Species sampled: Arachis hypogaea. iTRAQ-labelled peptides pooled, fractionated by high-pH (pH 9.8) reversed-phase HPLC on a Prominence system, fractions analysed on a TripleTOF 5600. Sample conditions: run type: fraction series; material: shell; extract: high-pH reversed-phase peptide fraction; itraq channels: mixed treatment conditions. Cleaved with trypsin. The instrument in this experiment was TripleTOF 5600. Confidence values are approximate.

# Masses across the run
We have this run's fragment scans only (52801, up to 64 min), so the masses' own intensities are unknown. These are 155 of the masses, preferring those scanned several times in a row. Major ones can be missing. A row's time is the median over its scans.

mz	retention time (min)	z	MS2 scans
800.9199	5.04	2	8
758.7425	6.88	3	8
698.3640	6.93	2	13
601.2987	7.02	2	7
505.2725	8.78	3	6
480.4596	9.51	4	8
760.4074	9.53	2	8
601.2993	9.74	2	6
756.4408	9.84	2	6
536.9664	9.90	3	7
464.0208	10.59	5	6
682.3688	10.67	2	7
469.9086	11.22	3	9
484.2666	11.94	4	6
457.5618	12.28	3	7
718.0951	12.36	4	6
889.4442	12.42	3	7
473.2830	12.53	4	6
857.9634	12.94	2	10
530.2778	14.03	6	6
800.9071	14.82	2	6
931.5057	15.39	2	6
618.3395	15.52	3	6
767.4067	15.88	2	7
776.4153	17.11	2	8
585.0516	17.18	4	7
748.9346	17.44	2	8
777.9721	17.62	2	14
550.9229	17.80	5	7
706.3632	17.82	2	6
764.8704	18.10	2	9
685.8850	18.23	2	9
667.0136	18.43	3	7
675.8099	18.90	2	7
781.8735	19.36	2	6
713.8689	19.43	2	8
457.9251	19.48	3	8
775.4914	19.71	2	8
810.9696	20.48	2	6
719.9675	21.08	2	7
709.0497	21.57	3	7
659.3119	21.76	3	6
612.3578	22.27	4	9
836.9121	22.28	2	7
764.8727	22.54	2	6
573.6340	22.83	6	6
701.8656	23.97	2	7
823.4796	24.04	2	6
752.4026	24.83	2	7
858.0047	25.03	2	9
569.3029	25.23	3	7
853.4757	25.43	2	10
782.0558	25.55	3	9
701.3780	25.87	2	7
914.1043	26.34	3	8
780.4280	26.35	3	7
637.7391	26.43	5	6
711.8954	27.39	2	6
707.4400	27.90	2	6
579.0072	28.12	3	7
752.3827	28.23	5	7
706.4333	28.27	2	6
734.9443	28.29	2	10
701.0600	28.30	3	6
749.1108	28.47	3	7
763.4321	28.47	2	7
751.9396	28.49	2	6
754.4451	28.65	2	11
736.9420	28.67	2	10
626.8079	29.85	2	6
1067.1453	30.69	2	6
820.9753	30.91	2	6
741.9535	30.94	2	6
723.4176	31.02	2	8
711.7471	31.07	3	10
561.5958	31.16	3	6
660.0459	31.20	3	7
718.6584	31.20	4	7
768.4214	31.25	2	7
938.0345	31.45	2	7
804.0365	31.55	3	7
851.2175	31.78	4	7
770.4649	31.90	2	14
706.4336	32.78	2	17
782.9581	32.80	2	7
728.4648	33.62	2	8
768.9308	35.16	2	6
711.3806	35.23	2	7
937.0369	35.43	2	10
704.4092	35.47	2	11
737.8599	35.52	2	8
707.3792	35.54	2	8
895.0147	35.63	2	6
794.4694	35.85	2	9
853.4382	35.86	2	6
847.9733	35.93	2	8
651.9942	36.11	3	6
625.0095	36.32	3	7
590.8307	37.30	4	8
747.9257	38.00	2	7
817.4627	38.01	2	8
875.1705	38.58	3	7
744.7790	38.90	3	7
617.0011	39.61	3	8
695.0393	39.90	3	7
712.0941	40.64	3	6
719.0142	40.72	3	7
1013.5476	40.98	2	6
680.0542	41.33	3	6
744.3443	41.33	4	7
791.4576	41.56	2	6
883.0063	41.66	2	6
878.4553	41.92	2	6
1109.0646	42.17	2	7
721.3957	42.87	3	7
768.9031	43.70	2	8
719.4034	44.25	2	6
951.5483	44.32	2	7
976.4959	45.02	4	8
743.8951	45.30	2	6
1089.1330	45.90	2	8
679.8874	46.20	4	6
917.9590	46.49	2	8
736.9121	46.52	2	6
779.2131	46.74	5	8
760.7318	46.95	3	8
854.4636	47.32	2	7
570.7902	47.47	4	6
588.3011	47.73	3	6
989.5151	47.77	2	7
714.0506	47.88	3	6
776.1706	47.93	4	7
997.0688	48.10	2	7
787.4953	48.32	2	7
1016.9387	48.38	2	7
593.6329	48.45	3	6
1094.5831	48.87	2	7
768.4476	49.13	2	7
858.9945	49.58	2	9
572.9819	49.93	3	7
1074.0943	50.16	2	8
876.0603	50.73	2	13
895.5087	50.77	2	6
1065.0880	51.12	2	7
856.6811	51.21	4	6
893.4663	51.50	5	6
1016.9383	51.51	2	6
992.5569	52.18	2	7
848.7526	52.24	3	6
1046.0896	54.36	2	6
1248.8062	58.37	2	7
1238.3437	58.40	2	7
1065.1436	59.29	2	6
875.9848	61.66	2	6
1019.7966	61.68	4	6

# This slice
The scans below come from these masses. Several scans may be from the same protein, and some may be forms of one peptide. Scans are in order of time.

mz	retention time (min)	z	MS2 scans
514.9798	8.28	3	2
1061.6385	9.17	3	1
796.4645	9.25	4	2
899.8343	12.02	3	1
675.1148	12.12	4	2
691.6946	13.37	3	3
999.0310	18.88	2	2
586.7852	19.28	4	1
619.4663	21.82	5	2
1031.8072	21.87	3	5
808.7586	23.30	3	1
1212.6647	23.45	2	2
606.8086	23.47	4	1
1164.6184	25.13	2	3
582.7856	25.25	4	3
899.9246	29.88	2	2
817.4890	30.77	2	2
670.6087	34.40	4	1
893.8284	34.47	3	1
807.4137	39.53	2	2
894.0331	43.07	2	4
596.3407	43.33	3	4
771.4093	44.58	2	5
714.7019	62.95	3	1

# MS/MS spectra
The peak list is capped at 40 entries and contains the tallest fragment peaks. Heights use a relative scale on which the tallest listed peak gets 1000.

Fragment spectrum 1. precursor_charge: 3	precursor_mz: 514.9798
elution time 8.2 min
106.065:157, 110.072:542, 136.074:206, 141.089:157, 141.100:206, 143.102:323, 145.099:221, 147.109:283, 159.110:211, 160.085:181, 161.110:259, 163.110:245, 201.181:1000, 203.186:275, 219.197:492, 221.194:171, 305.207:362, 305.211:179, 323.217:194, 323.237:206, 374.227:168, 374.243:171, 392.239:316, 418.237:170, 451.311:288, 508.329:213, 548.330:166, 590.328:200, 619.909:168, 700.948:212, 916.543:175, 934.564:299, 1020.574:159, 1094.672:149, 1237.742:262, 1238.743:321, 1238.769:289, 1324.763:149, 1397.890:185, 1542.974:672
Likeliest peptide: [iTRAQ8plex]-SSLRVSSAK[iTRAQ8plex]
Confidence: possible, 40%
Also possible: none in contention
Source protein: RING-type E3 ubiquitin transferase (Ahy_A10g047460, A0A445B2R1), if the peptide is right
Assignments: 451.31 y1 | 392.24 b1 | 934.56 b6 | 916.54 b6-H2O | 305.21 intact tag

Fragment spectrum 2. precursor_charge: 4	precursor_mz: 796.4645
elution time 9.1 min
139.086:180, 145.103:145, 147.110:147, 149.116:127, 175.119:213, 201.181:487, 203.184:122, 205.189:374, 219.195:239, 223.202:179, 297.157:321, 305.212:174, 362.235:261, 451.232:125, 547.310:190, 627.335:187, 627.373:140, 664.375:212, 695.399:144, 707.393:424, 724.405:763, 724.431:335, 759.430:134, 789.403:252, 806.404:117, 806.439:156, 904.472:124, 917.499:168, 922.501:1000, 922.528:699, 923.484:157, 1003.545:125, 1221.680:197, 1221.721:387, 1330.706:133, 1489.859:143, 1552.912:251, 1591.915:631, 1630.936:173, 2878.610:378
Likeliest peptide: [iTRAQ8plex]-GGQQNK[iTRAQ8plex]PAQLPTK[iTRAQ8plex]PTPPGQAVR
Confidence: probable, 90%
Also possible: none in contention
Source protein: Hyaluronan/mRNA-binding protein domain-containing protein (Ahy_A04g017818, A0A445DC77)
Assignments: 175.12 y1 | 724.41 y7 | 922.50 y9 | 1552.91 y12 | 362.24 b1 | 547.31 b3 | 789.40 b5 | 1221.72 b6 | 695.40 b8^2 | 759.43 b9^2 | 1630.94 b10 | 707.39 y7-NH3 | 1591.92 precursor^2 | 305.21 intact tag

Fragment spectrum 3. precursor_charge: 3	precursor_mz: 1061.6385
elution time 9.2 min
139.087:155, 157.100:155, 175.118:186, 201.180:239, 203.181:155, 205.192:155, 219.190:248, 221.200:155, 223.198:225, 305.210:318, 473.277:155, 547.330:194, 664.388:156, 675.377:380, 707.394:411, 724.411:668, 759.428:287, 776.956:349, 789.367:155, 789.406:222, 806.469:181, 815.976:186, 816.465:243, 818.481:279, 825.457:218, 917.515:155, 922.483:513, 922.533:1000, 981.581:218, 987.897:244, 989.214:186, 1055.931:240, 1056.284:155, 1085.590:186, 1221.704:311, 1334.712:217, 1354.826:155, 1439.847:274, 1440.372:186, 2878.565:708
Same neutral mass as scan 2, in a different charge state and at about the same time. Recurring here: scan 2's b5, b6, b9^2, y1 and y7.
Likeliest peptide: [iTRAQ8plex]-GGQQNK[iTRAQ8plex]PAQLPTK[iTRAQ8plex]PTPPGQAVR
Confidence: probable, 90%
Also possible: none in contention
Source protein: Hyaluronan/mRNA-binding protein domain-containing protein (Ahy_A04g017818, A0A445DC77)
Assignments: 175.12 y1 | 473.28 y4 | 724.41 y7 | 825.46 y8 | 1354.83 y10 | 776.96 y12^2 | 981.58 y16^2 | 675.38 b4 | 789.41 b5 | 1221.70 b6 | 759.43 b9^2 | 815.98 b10^2 | 707.39 y7-NH3 | 1055.93 precursor-NH3^3 | 305.21 intact tag

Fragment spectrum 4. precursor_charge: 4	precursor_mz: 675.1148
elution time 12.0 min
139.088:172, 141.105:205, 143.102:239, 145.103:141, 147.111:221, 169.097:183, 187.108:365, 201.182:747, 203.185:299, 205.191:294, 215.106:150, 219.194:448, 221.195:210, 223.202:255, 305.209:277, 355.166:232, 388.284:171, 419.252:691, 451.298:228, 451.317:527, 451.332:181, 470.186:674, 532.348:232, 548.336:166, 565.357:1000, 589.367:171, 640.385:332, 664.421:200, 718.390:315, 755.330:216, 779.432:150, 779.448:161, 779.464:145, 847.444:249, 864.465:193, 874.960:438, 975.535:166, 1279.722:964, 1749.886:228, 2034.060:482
Likeliest peptide: [iTRAQ8plex]-NLGEEK[iTRAQ8plex]PAGEDVADVNK[iTRAQ8plex]
Confidence: confident, 99%
Also possible: none in contention
Source protein: Hyaluronan/mRNA-binding protein domain-containing protein (Ahy_A04g017818, A0A445DC77)
Assignments: 451.32 y1 | 565.36 y2 | 664.42 y3 | 779.46 y4 | 419.25 b1 | 532.35 b2 | 589.37 b3 | 718.39 b4 | 847.44 b5 | 1279.72 b6 | 640.39 b6^2 | 874.96 b11^2 | 2034.06 b14 | 548.34 y2-NH3 | 169.10 int. PA | 470.19 int. PAGED | 305.21 intact tag

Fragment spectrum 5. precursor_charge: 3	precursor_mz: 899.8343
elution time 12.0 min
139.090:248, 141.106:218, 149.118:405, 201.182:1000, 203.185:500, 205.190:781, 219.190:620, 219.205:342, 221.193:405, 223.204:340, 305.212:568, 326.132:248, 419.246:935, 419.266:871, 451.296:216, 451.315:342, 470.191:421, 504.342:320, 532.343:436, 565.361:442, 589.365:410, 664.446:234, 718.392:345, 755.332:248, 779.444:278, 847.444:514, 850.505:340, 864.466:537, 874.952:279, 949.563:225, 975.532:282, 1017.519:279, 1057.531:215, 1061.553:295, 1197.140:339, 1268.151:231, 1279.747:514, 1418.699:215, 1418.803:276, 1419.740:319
Same neutral mass as scan 4, at another charge and at about the same time. The peaks in common include scan 4's b2, b3, b4, b5, b6, b11^2, y1 and y2.
Likeliest peptide: [iTRAQ8plex]-NLGEEK[iTRAQ8plex]PAGEDVADVNK[iTRAQ8plex]
Confidence: confident, 99%
Also possible: none in contention
Source protein: Hyaluronan/mRNA-binding protein domain-containing protein (Ahy_A04g017818, A0A445DC77)
Assignments: 451.32 y1 | 565.36 y2 | 779.44 y4 | 850.51 y5 | 949.56 y6 | 532.34 b2 | 589.37 b3 | 718.39 b4 | 847.44 b5 | 1279.75 b6 | 874.95 b11^2 | 1017.52 b14^2 | 504.34 a2 | 470.19 int. PAGED | 305.21 intact tag

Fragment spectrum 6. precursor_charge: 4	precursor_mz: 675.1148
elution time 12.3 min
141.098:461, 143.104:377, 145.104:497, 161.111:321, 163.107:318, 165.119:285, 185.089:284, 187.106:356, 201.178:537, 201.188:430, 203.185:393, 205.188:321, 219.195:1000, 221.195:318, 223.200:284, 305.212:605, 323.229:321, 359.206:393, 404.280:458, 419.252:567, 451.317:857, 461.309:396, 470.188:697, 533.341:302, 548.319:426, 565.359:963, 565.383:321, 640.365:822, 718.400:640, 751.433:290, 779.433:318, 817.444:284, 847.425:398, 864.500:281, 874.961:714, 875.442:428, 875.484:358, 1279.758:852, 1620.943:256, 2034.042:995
The same precursor as scan 4 and at about the same time. The peaks in common include scan 4's b1, b4, b11^2, b14, y1 and y2.
Likeliest peptide: [iTRAQ8plex]-NLGEEK[iTRAQ8plex]PAGEDVADVNK[iTRAQ8plex]
Confidence: confident, 99%
Also possible: none in contention
Source protein: Hyaluronan/mRNA-binding protein domain-containing protein (Ahy_A04g017818, A0A445DC77)
Assignments: 451.32 y1 | 565.36 y2 | 419.25 b1 | 718.40 b4 | 1279.76 b6 | 640.37 b6^2 | 817.44 b10^2 | 874.96 b11^2 | 2034.04 b14 | 470.19 int. PAGED | 305.21 intact tag

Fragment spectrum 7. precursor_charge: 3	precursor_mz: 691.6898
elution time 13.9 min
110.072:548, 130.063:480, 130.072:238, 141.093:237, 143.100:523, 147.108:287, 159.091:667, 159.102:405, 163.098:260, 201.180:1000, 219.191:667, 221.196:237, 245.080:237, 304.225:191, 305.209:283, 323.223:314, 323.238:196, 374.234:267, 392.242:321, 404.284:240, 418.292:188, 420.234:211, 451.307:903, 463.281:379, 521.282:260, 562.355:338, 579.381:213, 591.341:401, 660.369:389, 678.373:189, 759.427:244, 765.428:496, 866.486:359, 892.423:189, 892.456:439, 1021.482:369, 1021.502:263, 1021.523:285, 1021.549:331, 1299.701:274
Likeliest peptide: [iTRAQ8plex]-SAQSVDEWTGEQK[iTRAQ8plex]
Confidence: confident, 99%
Also possible: none in contention
Source protein: Fe-S cluster assembly factor HCF101, chloroplastic (Ahy_A05g023096, A0A445D2D1)
Assignments: 579.38 y2 | 765.43 y4 | 866.49 y5 | 392.24 b1 | 463.28 b2 | 591.34 b3 | 678.37 b4 | 892.46 b6 | 1021.50 b7 | 562.36 y2-NH3 | 660.37 b4-H2O | 759.43 b5-H2O | 159.09 immonium W | 305.21 intact tag

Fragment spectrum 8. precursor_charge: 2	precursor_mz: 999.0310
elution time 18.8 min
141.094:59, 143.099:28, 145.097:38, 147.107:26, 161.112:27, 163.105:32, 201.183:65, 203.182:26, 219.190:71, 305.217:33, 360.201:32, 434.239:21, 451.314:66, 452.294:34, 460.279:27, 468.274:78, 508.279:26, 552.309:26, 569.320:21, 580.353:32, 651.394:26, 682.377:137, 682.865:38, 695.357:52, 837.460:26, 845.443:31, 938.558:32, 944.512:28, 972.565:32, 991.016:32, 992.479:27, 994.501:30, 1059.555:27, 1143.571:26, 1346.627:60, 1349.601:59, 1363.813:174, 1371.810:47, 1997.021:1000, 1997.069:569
Likeliest peptide: [iTRAQ8plex]-YTFEVESADAEK[iTRAQ8plex]
Confidence: probable, 90%
Also possible: none in contention
Source protein: BAG domain-containing protein (Ahy_B03g067376, A0A445A6Q1)
Assignments: 451.31 y1 | 580.35 y2 | 651.39 y3 | 837.46 y5 | 468.27 b1 | 569.32 b2 | 845.44 b4 | 944.51 b5 | 1346.63 b9 | 1997.02 precursor

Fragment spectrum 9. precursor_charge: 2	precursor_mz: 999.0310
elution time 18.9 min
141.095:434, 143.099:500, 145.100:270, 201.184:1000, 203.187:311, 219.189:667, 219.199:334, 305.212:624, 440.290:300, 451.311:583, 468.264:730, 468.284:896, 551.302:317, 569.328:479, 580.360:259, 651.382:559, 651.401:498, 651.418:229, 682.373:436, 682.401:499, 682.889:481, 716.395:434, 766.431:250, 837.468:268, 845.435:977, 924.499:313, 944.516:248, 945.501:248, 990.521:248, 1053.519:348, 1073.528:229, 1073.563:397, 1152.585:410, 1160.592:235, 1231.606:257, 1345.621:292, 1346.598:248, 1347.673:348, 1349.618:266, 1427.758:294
The same precursor as scan 8 and at about the same time. Recurring here: that scan's b1, b2, b4, b5, y1, y2, y3 and y5.
Likeliest peptide: [iTRAQ8plex]-YTFEVESADAEK[iTRAQ8plex]
Confidence: confident, 99%
Also possible: none in contention
Source protein: BAG domain-containing protein (Ahy_B03g067376, A0A445A6Q1)
Assignments: 451.31 y1 | 580.36 y2 | 651.40 y3 | 766.43 y4 | 837.47 y5 | 924.50 y6 | 1053.52 y7 | 1152.59 y8 | 468.28 b1 | 569.33 b2 | 716.40 b3 | 845.44 b4 | 944.52 b5 | 1073.56 b6 | 1160.59 b7 | 1231.61 b8 | 551.30 b2-H2O | 440.29 a1 | 990.52 precursor-NH3^2 | 305.21 intact tag

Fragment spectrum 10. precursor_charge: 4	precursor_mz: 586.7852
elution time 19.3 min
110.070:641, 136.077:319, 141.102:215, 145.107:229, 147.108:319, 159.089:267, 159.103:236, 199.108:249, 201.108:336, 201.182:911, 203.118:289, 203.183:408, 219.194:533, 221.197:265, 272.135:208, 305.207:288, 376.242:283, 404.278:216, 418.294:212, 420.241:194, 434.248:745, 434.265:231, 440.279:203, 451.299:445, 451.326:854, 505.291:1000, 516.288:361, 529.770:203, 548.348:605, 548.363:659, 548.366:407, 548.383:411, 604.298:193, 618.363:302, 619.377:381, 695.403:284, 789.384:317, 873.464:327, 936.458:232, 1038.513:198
Likeliest peptide: [iTRAQ8plex]-EALNSALDEEM[Oxidation]SADPK[iTRAQ8plex]
Confidence: probable, 90%
Also possible: none in contention
Source protein: Pyruvate dehydrogenase E1 component subunit beta (Ahy_B04g071998, A0A444ZM49)
Assignments: 451.33 y1 | 548.37 y2 | 434.25 b1 | 505.29 b2 | 873.46 b6-NH3

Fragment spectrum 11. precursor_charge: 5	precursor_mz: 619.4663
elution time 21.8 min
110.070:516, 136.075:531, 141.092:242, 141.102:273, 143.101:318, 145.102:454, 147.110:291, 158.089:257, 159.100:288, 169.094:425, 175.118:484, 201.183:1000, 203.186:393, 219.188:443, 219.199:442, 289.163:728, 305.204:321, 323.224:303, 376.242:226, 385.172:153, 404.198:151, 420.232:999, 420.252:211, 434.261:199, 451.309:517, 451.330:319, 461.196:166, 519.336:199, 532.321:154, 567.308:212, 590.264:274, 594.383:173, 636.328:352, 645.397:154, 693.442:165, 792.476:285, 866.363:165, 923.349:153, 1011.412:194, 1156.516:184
Likeliest peptide: [iTRAQ8plex]-DFSNDEGSFPASGAPATQSGFEEGDGGR
Confidence: probable, 90%
Also possible: none in contention
Source protein: Hyaluronan/mRNA-binding protein domain-containing protein (Ahy_A04g017818, A0A445DC77)
Assignments: 175.12 y1 | 289.16 y3 | 590.26 y6 | 866.36 y8 | 420.23 b1 | 567.31 b2 | 1156.52 b8 | 158.09 y1-NH3 | 636.33 b3-H2O

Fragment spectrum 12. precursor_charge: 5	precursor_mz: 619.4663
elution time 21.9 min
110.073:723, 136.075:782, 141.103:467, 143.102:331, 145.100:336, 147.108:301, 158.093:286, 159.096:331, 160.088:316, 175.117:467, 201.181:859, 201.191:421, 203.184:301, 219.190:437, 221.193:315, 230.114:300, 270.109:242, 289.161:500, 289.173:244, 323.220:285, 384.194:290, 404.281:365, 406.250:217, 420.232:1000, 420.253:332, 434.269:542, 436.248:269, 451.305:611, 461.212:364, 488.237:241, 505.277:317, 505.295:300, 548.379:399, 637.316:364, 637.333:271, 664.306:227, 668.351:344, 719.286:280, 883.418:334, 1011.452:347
Same precursor as scan 11 and at about the same time. The peaks in common include that scan's b1, y1 and y3.
Likeliest peptide: [iTRAQ8plex]-DFSNDEGSFPASGAPATQSGFEEGDGGR
Confidence: possible, 60%
Also possible: none in contention
Source protein: Hyaluronan/mRNA-binding protein domain-containing protein (Ahy_A04g017818, A0A445DC77), if the peptide is right
Assignments: 175.12 y1 | 289.16 y3 | 461.21 y5 | 719.29 y7 | 420.23 b1 | 883.42 b5 | 158.09 y1-NH3

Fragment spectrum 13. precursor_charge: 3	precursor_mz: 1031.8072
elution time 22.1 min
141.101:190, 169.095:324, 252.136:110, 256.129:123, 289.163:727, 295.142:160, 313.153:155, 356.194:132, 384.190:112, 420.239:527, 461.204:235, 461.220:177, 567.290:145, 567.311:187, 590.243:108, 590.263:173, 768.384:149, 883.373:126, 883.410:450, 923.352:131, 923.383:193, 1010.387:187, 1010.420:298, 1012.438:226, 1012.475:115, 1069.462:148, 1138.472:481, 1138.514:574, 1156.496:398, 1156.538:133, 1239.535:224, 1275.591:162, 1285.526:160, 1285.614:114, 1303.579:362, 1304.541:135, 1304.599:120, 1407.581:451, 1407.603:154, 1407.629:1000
Same neutral mass as scan 11, in a different charge state and at about the same time. Shared peaks include scan 11's b1, b2, b8 and y3.
Likeliest peptide: [iTRAQ8plex]-DFSNDEGSFPASGAPATQSGFEEGDGGR
Confidence: confident, 99%
Also possible: none in contention
Source protein: Hyaluronan/mRNA-binding protein domain-containing protein (Ahy_A04g017818, A0A445DC77)
Assignments: 289.16 y3 | 461.20 y5 | 590.24 y6 | 923.38 y9 | 1010.42 y10 | 1138.47 y11 | 1239.54 y12 | 1407.60 y14 | 420.24 b1 | 567.31 b2 | 768.38 b4 | 883.41 b5 | 1012.44 b6 | 1069.46 b7 | 1156.50 b8 | 1303.58 b9 | 1138.51 b8-H2O | 141.10 int. PA-CO | 169.10 int. PA | 256.13 int. PAS | 384.19 int. PASGA

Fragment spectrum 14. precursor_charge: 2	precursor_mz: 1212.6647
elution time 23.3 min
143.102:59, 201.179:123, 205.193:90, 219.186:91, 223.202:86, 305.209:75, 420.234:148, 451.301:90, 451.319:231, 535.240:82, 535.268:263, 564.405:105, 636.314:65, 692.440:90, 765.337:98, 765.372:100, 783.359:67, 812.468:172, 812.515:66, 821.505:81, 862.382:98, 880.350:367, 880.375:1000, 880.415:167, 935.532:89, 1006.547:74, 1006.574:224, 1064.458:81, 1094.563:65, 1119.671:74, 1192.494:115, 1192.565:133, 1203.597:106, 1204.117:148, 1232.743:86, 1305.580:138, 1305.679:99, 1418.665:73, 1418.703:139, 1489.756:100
Likeliest peptide: [iTRAQ8plex]-DDTEDPSQLIANEQLK[iTRAQ8plex]
Confidence: confident, 99%
Also possible: none in contention
Source protein: Hyaluronan/mRNA-binding protein domain-containing protein (Ahy_A04g017818, A0A445DC77)
Assignments: 451.32 y1 | 564.41 y2 | 821.51 y4 | 935.53 y5 | 1006.57 y6 | 1119.67 y7 | 1232.74 y8 | 420.23 b1 | 535.27 b2 | 636.31 b3 | 765.37 b4 | 880.38 b5 | 1064.46 b7 | 1418.70 b10 | 1489.76 b11 | 862.38 b5-H2O | 1204.12 precursor-NH3^2

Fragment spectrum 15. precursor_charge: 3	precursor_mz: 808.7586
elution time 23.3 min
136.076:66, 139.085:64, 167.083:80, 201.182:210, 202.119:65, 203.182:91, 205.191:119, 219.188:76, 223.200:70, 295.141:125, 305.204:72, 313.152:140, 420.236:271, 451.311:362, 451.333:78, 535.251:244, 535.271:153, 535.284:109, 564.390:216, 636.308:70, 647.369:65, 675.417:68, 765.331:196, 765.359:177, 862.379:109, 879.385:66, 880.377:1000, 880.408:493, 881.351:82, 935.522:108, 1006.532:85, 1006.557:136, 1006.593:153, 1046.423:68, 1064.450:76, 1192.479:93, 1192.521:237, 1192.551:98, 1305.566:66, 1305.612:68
Same neutral mass as scan 14, at another charge and at about the same time. Shared peaks include that scan's b1, b2, b3, b4, b5, b7, y1 and y6.
Likeliest peptide: [iTRAQ8plex]-DDTEDPSQLIANEQLK[iTRAQ8plex]
Confidence: confident, 99%
Also possible: none in contention
Source protein: Hyaluronan/mRNA-binding protein domain-containing protein (Ahy_A04g017818, A0A445DC77)
Assignments: 451.31 y1 | 564.39 y2 | 1006.59 y6 | 420.24 b1 | 535.27 b2 | 636.31 b3 | 765.36 b4 | 880.38 b5 | 1064.45 b7 | 1192.52 b8 | 1305.61 b9 | 675.42 y3-NH3 | 862.38 b5-H2O

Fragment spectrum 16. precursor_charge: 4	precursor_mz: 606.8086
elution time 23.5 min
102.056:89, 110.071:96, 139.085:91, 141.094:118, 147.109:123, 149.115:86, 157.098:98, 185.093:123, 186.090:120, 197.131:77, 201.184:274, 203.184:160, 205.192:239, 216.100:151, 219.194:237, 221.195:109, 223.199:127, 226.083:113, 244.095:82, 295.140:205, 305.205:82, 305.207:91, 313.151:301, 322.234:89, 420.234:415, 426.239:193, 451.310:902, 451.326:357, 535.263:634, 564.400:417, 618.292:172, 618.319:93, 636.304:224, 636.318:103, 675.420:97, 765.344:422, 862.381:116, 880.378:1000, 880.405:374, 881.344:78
The same neutral mass as scan 15, in a different charge state and at about the same time. Recurring here: scan 15's b1, b2, b3, b4, b5 and y2.
Likeliest peptide: [iTRAQ8plex]-DDTEDPSQLIANEQLK[iTRAQ8plex]
Confidence: probable, 90%
Also possible: none in contention
Source protein: Hyaluronan/mRNA-binding protein domain-containing protein (Ahy_A04g017818, A0A445DC77)
Assignments: 451.33 y1 | 564.40 y2 | 420.23 b1 | 535.26 b2 | 636.32 b3 | 765.34 b4 | 880.38 b5 | 675.42 y3-NH3 | 618.29 b3-H2O | 862.38 b5-H2O | 185.09 int. PS | 295.14 int. PSQ-H2O | 313.15 int. PSQ | 102.06 immonium E

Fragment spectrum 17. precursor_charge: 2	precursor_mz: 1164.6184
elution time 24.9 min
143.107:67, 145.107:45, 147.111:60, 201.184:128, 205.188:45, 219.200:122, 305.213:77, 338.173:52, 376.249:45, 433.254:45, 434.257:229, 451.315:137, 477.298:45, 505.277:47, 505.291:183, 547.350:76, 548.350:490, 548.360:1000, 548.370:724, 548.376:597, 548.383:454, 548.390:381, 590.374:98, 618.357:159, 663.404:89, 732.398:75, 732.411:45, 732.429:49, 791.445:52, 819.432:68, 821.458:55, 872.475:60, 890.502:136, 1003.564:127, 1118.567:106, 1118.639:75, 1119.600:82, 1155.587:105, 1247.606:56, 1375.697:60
Against scan 10, the neutral mass is about 15.89 Da lighter. Recurring here: that scan's b1, b2, y1 and y2.
Likeliest peptide: [iTRAQ8plex]-EALNSALDEEMSADPK[iTRAQ8plex]
Confidence: confident, 99%
Also possible: none in contention
Source protein: Pyruvate dehydrogenase E1 component subunit beta (Ahy_B04g071998, A0A444ZM49)
Assignments: 451.32 y1 | 548.37 y2 | 663.40 y3 | 821.46 y5 | 434.26 b1 | 505.29 b2 | 732.41 b4 | 890.50 b6 | 1003.56 b7 | 872.48 b6-H2O | 477.30 a2 | 590.37 a3 | 1155.59 precursor-H2O^2 | 305.21 intact tag

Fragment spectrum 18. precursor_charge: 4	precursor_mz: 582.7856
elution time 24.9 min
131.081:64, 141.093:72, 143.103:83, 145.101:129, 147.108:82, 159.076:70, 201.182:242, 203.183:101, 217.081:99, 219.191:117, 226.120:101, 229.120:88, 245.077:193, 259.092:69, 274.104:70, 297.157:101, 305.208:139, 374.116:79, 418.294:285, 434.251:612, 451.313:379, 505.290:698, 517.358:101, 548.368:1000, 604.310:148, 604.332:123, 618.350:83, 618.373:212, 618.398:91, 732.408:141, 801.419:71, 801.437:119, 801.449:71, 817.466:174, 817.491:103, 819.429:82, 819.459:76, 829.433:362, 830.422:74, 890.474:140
Same neutral mass as scan 17, at another charge and at about the same time. Recurring here: that scan's b1, b2, b4, y1 and y2.
Likeliest peptide: [iTRAQ8plex]-EALNSALDEEMSADPK[iTRAQ8plex]
Confidence: confident, 99%
Also possible: none in contention
Source protein: Pyruvate dehydrogenase E1 component subunit beta (Ahy_B04g071998, A0A444ZM49)
Assignments: 451.31 y1 | 548.37 y2 | 434.25 b1 | 505.29 b2 | 618.37 b3 | 732.41 b4 | 819.46 b5 | 890.47 b6 | 801.44 b5-H2O | 131.08 int. SA-CO | 159.08 int. SA | 217.08 int. DE-CO | 245.08 int. DE | 259.09 int. EE | 374.12 int. DEE | 305.21 intact tag

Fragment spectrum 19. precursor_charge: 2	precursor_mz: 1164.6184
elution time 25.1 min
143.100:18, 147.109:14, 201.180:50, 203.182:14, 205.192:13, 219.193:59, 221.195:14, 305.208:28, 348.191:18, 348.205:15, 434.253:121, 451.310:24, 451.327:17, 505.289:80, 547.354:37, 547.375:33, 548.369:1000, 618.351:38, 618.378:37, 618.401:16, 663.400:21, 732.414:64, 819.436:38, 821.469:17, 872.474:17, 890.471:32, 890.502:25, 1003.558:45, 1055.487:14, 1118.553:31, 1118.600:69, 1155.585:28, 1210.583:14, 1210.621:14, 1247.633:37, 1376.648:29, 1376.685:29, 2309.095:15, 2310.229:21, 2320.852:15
Same precursor as scan 17 and at about the same time. Shared peaks include scan 17's b2, b4, b6, b7, y1, y2, y3 and y5.
Likeliest peptide: [iTRAQ8plex]-EALNSALDEEMSADPK[iTRAQ8plex]
Confidence: confident, 99%
Also possible: none in contention
Source protein: Pyruvate dehydrogenase E1 component subunit beta (Ahy_B04g071998, A0A444ZM49)
Assignments: 451.31 y1 | 548.37 y2 | 663.40 y3 | 821.47 y5 | 1210.58 y8 | 434.25 b1 | 505.29 b2 | 618.38 b3 | 732.41 b4 | 819.44 b5 | 890.50 b6 | 1003.56 b7 | 1118.60 b8 | 1247.63 b9 | 1376.69 b10 | 872.47 b6-H2O | 1155.59 precursor-H2O^2 | 305.21 intact tag

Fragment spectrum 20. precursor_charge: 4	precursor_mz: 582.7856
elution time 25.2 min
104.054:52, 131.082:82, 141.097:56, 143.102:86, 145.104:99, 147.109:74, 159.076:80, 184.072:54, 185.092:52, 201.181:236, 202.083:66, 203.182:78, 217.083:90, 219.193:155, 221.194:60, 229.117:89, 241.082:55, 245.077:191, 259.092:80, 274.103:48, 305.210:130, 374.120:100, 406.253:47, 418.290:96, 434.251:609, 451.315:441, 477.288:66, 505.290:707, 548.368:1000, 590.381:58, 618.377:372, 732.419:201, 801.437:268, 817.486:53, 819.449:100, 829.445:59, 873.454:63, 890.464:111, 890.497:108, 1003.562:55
Same precursor as scan 18 and at about the same time. The peaks in common include that scan's b1, b2, b3, b4, b5, y1 and y2.
Likeliest peptide: [iTRAQ8plex]-EALNSALDEEMSADPK[iTRAQ8plex]
Confidence: confident, 99%
Also possible: none in contention
Source protein: Pyruvate dehydrogenase E1 component subunit beta (Ahy_B04g071998, A0A444ZM49)
Assignments: 451.32 y1 | 548.37 y2 | 434.25 b1 | 505.29 b2 | 618.38 b3 | 732.42 b4 | 819.45 b5 | 890.50 b6 | 1003.56 b7 | 801.44 b5-H2O | 873.45 b6-NH3 | 406.25 a1 | 477.29 a2 | 590.38 a3 | 131.08 int. SA-CO | 159.08 int. SA | 184.07 int. NS-H2O | 202.08 int. NS | 217.08 int. DE-CO | 229.12 int. LD | 241.08 int. EE-H2O | 245.08 int. DE | 259.09 int. EE | 274.10 int. SAD | 374.12 int. DEE | 104.05 immonium M | 305.21 intact tag

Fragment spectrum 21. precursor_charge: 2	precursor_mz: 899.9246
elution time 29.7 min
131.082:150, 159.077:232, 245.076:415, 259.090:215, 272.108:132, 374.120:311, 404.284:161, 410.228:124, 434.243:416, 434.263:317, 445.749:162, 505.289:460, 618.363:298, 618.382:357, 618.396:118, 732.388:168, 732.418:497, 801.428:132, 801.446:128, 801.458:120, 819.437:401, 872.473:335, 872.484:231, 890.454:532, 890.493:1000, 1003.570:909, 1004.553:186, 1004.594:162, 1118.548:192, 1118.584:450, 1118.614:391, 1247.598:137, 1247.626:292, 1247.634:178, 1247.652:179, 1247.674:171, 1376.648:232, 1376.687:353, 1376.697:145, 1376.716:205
Against scan 18, the neutral mass is about 529.28 Da lighter. The peaks in common include that scan's b1, b2, b3, b4 and b6.
Likeliest peptide: [iTRAQ8plex]-EALNSALDEEMSAD
Confidence: confident, 99%
Also possible: none in contention
Source protein: Pyruvate dehydrogenase E1 component subunit beta (Ahy_B04g071998, A0A444ZM49)
Assignments: 434.26 b1 | 505.29 b2 | 618.38 b3 | 732.42 b4 | 819.44 b5 | 890.49 b6 | 1003.57 b7 | 1118.61 b8 | 1247.63 b9 | 1376.69 b10 | 801.45 b5-H2O | 872.47 b6-H2O | 131.08 int. SA-CO | 159.08 int. SA | 245.08 int. DE | 259.09 int. EE | 374.12 int. DEE

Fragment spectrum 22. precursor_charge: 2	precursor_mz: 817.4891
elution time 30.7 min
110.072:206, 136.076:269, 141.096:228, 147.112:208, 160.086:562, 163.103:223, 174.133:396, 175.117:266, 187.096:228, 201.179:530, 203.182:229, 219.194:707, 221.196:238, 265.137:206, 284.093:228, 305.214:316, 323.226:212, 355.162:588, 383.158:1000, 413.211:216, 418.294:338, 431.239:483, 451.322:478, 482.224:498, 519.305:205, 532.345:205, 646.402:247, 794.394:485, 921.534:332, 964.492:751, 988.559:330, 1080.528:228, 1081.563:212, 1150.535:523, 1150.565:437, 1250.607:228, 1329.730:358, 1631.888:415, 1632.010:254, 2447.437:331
Likeliest peptide: [iTRAQ8plex]-LIDAGFVYK[iTRAQ8plex]
Confidence: probable, 90%
Also possible: none in contention
Source protein: NAD-dependent epimerase/dehydratase domain-containing protein (Ahy_B08g089769, A0A444XYR4)
Assignments: 451.32 y1 | 988.56 y6 | 418.29 b1 | 646.40 b3 | 921.53 b6 | 136.08 immonium Y

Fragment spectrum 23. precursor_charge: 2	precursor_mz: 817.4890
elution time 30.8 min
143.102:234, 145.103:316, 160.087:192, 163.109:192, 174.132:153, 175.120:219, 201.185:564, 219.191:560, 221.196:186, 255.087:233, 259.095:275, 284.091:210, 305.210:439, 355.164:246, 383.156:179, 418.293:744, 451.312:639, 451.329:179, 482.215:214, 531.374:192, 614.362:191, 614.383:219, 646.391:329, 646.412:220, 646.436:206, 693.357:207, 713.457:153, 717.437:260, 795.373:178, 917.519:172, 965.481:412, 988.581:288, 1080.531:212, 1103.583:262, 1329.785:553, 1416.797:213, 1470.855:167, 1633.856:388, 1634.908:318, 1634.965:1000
Same precursor as scan 22 and at about the same time. Shared peaks include scan 22's b1, b3, y1 and y6.
Likeliest peptide: [iTRAQ8plex]-LIDAGFVYK[iTRAQ8plex]
Confidence: confident, 99%
Also possible: none in contention
Source protein: NAD-dependent epimerase/dehydratase domain-containing protein (Ahy_B08g089769, A0A444XYR4)
Assignments: 451.31 y1 | 614.38 y2 | 713.46 y3 | 917.52 y5 | 988.58 y6 | 1103.58 y7 | 418.29 b1 | 531.37 b2 | 646.41 b3 | 717.44 b4 | 305.21 intact tag

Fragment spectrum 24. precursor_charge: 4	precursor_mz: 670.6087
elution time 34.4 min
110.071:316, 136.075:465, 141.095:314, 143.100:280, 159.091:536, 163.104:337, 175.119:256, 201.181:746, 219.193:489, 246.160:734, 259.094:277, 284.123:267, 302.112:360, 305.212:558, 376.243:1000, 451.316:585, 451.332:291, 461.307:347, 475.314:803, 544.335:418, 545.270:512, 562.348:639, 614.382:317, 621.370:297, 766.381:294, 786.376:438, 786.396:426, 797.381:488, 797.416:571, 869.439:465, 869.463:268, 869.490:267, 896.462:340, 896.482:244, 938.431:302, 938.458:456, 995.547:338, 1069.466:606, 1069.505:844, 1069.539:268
Likeliest peptide: [iTRAQ8plex]-AVSINEFLK[iTRAQ8plex]PADGEVYYR
Confidence: probable, 90%
Also possible: none in contention
Source protein: a variant or close relative of Hyaluronan/mRNA-binding protein domain-containing protein (Ahy_A04g017818, A0A445DC77)
Assignments: 175.12 y1 | 786.38 y6 | 1069.51 y9 | 376.24 b1 | 475.31 b2 | 562.35 b3 | 544.34 b3-H2O | 284.12 int. PAD | 136.08 immonium Y | 305.21 intact tag

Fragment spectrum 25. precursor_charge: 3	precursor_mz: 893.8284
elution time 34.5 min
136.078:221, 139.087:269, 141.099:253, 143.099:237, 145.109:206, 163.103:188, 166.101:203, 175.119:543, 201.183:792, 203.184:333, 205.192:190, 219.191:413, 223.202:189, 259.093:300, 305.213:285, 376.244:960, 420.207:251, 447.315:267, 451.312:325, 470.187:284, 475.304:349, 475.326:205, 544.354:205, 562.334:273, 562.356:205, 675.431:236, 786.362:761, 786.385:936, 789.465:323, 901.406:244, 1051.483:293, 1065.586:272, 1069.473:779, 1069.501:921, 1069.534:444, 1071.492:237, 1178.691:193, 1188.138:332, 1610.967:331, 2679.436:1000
The same neutral mass as scan 24, at another charge and at about the same time. Shared peaks include scan 24's b1, b2, b3, y1, y6 and y9.
Likeliest peptide: [iTRAQ8plex]-AVSINEFLK[iTRAQ8plex]PADGEVYYR
Confidence: confident, 99%
Also possible: none in contention
Source protein: a variant or close relative of Hyaluronan/mRNA-binding protein domain-containing protein (Ahy_A04g017818, A0A445DC77)
Assignments: 175.12 y1 | 786.39 y6 | 901.41 y7 | 1069.50 y9 | 376.24 b1 | 475.33 b2 | 562.36 b3 | 675.43 b4 | 789.47 b5 | 1065.59 b7 | 1178.69 b8 | 1610.97 b9 | 1051.48 y9-H2O | 447.32 a2 | 470.19 int. PADGE | 136.08 immonium Y | 305.21 intact tag

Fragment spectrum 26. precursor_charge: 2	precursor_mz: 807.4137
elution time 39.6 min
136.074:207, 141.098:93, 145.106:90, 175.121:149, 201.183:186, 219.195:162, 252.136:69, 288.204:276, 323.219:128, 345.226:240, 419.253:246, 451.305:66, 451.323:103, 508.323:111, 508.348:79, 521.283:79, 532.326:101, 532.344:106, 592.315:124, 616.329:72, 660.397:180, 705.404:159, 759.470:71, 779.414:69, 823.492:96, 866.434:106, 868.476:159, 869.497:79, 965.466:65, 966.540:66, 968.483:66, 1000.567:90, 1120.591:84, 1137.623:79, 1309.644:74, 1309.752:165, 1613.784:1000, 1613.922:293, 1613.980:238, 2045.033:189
Likeliest peptide: [iTRAQ8plex]-NEFMAAWDGLR
Confidence: confident, 99%
Also possible: none in contention
Source protein: AAA+ ATPase domain-containing protein (Ahy_B03g067840, A0A445A7U7)
Assignments: 175.12 y1 | 288.20 y2 | 345.23 y3 | 419.25 b1 | 968.48 b6

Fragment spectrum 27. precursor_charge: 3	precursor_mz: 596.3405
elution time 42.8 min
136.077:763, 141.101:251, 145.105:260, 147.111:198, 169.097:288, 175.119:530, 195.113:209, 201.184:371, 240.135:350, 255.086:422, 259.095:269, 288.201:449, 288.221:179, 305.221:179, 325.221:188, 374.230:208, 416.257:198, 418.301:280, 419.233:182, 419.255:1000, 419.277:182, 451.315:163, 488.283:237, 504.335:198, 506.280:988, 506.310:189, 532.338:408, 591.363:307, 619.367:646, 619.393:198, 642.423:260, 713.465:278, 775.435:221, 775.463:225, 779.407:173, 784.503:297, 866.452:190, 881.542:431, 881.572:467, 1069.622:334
Likeliest peptide: [iTRAQ8plex]-SNIVGMPAALLLQR
Confidence: confident, 99%
Also possible: none in contention
Source protein: Uncharacterized protein (Ahy_B04g071954, A0A444ZM28)
Assignments: 175.12 y1 | 416.26 y3 | 642.42 y5 | 713.47 y6 | 784.50 y7 | 881.54 y8 | 1069.62 y10 | 506.28 b2 | 619.37 b3 | 775.46 b5 | 488.28 b2-H2O | 240.14 int. PAA

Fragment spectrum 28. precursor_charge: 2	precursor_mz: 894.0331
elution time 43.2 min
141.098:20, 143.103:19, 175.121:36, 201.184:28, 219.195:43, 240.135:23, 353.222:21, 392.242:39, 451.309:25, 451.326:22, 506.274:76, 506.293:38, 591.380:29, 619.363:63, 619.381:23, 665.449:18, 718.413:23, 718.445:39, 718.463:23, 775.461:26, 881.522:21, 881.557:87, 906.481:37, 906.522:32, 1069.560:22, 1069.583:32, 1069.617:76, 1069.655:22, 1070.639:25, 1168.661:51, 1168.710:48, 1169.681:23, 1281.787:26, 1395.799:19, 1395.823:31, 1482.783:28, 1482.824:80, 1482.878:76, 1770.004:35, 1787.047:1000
The same neutral mass as scan 27, at another charge and at about the same time. Shared peaks include scan 27's b2, b3, b5, y1, y8 and y10.
Likeliest peptide: [iTRAQ8plex]-SNIVGMPAALLLQR
Confidence: confident, 99%
Also possible: none in contention
Source protein: Uncharacterized protein (Ahy_B04g071954, A0A444ZM28)
Assignments: 175.12 y1 | 881.56 y8 | 1069.62 y10 | 1168.71 y11 | 1281.79 y12 | 1395.82 y13 | 392.24 b1 | 506.29 b2 | 619.36 b3 | 718.45 b4 | 775.46 b5 | 906.52 b6 | 591.38 a3 | 240.14 int. PAA | 353.22 int. PAAL

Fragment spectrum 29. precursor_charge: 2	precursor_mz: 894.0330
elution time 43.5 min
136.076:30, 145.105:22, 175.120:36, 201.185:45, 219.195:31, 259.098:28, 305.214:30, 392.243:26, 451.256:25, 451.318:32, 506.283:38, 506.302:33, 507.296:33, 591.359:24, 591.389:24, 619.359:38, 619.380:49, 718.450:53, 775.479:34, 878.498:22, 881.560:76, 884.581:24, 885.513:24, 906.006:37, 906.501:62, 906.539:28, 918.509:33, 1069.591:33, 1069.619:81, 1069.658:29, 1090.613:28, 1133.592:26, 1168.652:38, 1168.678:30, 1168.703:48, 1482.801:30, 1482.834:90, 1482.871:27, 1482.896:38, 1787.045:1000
The same precursor as scan 28 and at about the same time. Recurring here: scan 28's b1, b2, b4, b6, y1, y8 and y10.
Likeliest peptide: [iTRAQ8plex]-SNIVGMPAALLLQR
Confidence: probable, 90%
Also possible: none in contention
Source protein: Uncharacterized protein (Ahy_B04g071954, A0A444ZM28)
Assignments: 175.12 y1 | 881.56 y8 | 1069.62 y10 | 1168.68 y11 | 392.24 b1 | 506.28 b2 | 619.38 b3 | 718.45 b4 | 906.50 b6 | 885.51 precursor-NH3^2 | 1787.05 precursor | 305.21 intact tag

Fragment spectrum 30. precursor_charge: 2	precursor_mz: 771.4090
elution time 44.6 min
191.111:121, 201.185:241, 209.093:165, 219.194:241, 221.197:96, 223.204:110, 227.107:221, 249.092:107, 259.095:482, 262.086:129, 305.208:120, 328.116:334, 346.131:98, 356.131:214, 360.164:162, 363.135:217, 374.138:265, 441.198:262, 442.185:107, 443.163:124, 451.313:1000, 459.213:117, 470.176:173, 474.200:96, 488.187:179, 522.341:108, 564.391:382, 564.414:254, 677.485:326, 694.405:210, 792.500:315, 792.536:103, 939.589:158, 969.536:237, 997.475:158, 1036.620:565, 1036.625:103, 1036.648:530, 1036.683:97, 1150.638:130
Likeliest peptide: [Acetyl]-TTM[Oxidation]NPFDLLK[iTRAQ8plex]
Confidence: confident, 99%
Also possible: none in contention
Source protein: Hyaluronan/mRNA-binding protein domain-containing protein (Ahy_A04g017818, A0A445DC77)
Assignments: 451.31 y1 | 564.39 y2 | 677.49 y3 | 792.50 y4 | 939.59 y5 | 1036.63 y6 | 227.11 b2-H2O | 374.14 b3-H2O | 442.19 b4-CH4SO | 488.19 b4-H2O | 305.21 intact tag

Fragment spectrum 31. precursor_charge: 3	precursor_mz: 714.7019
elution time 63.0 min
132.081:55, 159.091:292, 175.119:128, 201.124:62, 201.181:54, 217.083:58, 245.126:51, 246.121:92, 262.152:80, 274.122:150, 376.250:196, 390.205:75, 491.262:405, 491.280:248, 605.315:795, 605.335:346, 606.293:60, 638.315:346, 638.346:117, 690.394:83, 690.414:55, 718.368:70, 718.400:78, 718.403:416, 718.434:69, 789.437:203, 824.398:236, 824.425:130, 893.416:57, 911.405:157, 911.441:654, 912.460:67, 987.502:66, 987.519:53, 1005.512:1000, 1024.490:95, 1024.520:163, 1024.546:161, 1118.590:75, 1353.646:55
Likeliest peptide: [iTRAQ8plex]-ADNLATDILSWFTQSR
Confidence: confident, 99%
Also possible: none in contention
Source protein: Pre-rRNA-processing protein TSR2 homolog (Ahy_A09g044700, A0A445BKL6)
Assignments: 175.12 y1 | 262.15 y2 | 390.21 y3 | 491.26 y4 | 638.32 y5 | 824.40 y6 | 911.44 y7 | 1024.52 y8 | 376.25 b1 | 491.28 b2 | 605.32 b3 | 718.40 b4 | 789.44 b5 | 1005.51 b7 | 1118.59 b8 | 245.13 y2-NH3 | 893.42 y7-H2O | 987.50 b7-H2O | 201.12 int. LS | 217.08 int. TD | 159.09 immonium W

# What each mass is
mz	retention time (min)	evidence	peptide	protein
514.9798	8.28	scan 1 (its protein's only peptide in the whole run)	[iTRAQ8plex]-SSLRVSSAK[iTRAQ8plex] (only a guess)	RING-type E3 ubiquitin transferase (A0A445B2R1), if the peptide is right (rests on one peptide)
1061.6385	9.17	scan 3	[iTRAQ8plex]-GGQQNK[iTRAQ8plex]PAQLPTK[iTRAQ8plex]PTPPGQAVR	Hyaluronan/mRNA-binding protein domain-containing protein (A0A445DC77)
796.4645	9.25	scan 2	[iTRAQ8plex]-GGQQNK[iTRAQ8plex]PAQLPTK[iTRAQ8plex]PTPPGQAVR	Hyaluronan/mRNA-binding protein domain-containing protein (A0A445DC77)
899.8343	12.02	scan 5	[iTRAQ8plex]-NLGEEK[iTRAQ8plex]PAGEDVADVNK[iTRAQ8plex]	Hyaluronan/mRNA-binding protein domain-containing protein (A0A445DC77)
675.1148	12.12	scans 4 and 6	[iTRAQ8plex]-NLGEEK[iTRAQ8plex]PAGEDVADVNK[iTRAQ8plex]	Hyaluronan/mRNA-binding protein domain-containing protein (A0A445DC77)
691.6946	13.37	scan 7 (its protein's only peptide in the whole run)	[iTRAQ8plex]-SAQSVDEWTGEQK[iTRAQ8plex]	Fe-S cluster assembly factor HCF101, chloroplastic (A0A445D2D1) (rests on one peptide)
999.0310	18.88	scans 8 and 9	[iTRAQ8plex]-YTFEVESADAEK[iTRAQ8plex]	BAG domain-containing protein (A0A445A6Q1)
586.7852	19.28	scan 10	[iTRAQ8plex]-EALNSALDEEM[Oxidation]SADPK[iTRAQ8plex]	Pyruvate dehydrogenase E1 component subunit beta (A0A444ZM49)
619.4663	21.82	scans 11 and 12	[iTRAQ8plex]-DFSNDEGSFPASGAPATQSGFEEGDGGR	Hyaluronan/mRNA-binding protein domain-containing protein (A0A445DC77)
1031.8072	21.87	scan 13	[iTRAQ8plex]-DFSNDEGSFPASGAPATQSGFEEGDGGR	Hyaluronan/mRNA-binding protein domain-containing protein (A0A445DC77)
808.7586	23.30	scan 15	[iTRAQ8plex]-DDTEDPSQLIANEQLK[iTRAQ8plex]	Hyaluronan/mRNA-binding protein domain-containing protein (A0A445DC77)
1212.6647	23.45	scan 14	[iTRAQ8plex]-DDTEDPSQLIANEQLK[iTRAQ8plex]	Hyaluronan/mRNA-binding protein domain-containing protein (A0A445DC77)
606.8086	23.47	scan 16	[iTRAQ8plex]-DDTEDPSQLIANEQLK[iTRAQ8plex]	Hyaluronan/mRNA-binding protein domain-containing protein (A0A445DC77)
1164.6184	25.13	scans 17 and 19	[iTRAQ8plex]-EALNSALDEEMSADPK[iTRAQ8plex]	Pyruvate dehydrogenase E1 component subunit beta (A0A444ZM49)
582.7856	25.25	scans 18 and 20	[iTRAQ8plex]-EALNSALDEEMSADPK[iTRAQ8plex]	Pyruvate dehydrogenase E1 component subunit beta (A0A444ZM49)
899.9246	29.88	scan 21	[iTRAQ8plex]-EALNSALDEEMSAD	Pyruvate dehydrogenase E1 component subunit beta (A0A444ZM49)
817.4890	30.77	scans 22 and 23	[iTRAQ8plex]-LIDAGFVYK[iTRAQ8plex]	NAD-dependent epimerase/dehydratase domain-containing protein (A0A444XYR4)
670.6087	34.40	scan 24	[iTRAQ8plex]-AVSINEFLK[iTRAQ8plex]PADGEVYYR	a variant or close relative of Hyaluronan/mRNA-binding protein domain-containing protein (A0A445DC77)
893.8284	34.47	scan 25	[iTRAQ8plex]-AVSINEFLK[iTRAQ8plex]PADGEVYYR	a variant or close relative of Hyaluronan/mRNA-binding protein domain-containing protein (A0A445DC77)
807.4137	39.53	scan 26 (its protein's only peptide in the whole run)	[iTRAQ8plex]-NEFMAAWDGLR	AAA+ ATPase domain-containing protein (A0A445A7U7) (rests on one peptide)
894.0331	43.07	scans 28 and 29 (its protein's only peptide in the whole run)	[iTRAQ8plex]-SNIVGMPAALLLQR	Uncharacterized protein (A0A444ZM28) (rests on one peptide)
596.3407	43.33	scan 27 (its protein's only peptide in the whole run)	[iTRAQ8plex]-SNIVGMPAALLLQR	Uncharacterized protein (A0A444ZM28) (rests on one peptide)
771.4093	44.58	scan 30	[Acetyl]-TTM[Oxidation]NPFDLLK[iTRAQ8plex]	Hyaluronan/mRNA-binding protein domain-containing protein (A0A445DC77)
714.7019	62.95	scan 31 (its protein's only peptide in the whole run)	[iTRAQ8plex]-ADNLATDILSWFTQSR	Pre-rRNA-processing protein TSR2 homolog (A0A445BKL6) (rests on one peptide)

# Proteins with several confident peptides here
- Scans 2, 3, 4, 5, 6, 11, 13, 14, 15, 16, 24, 25 and 30: 6 peptides of Hyaluronan/mRNA-binding protein domain-containing protein (Ahy_A04g017818, A0A445DC77) or of its close relatives. Scan 12 may belong here too.
- Scans 10, 17, 18, 19, 20 and 21: 2 peptides of Pyruvate dehydrogenase E1 component subunit beta (Ahy_B04g071998, A0A444ZM49). These scans cover residues 31-46 of its 372 residues.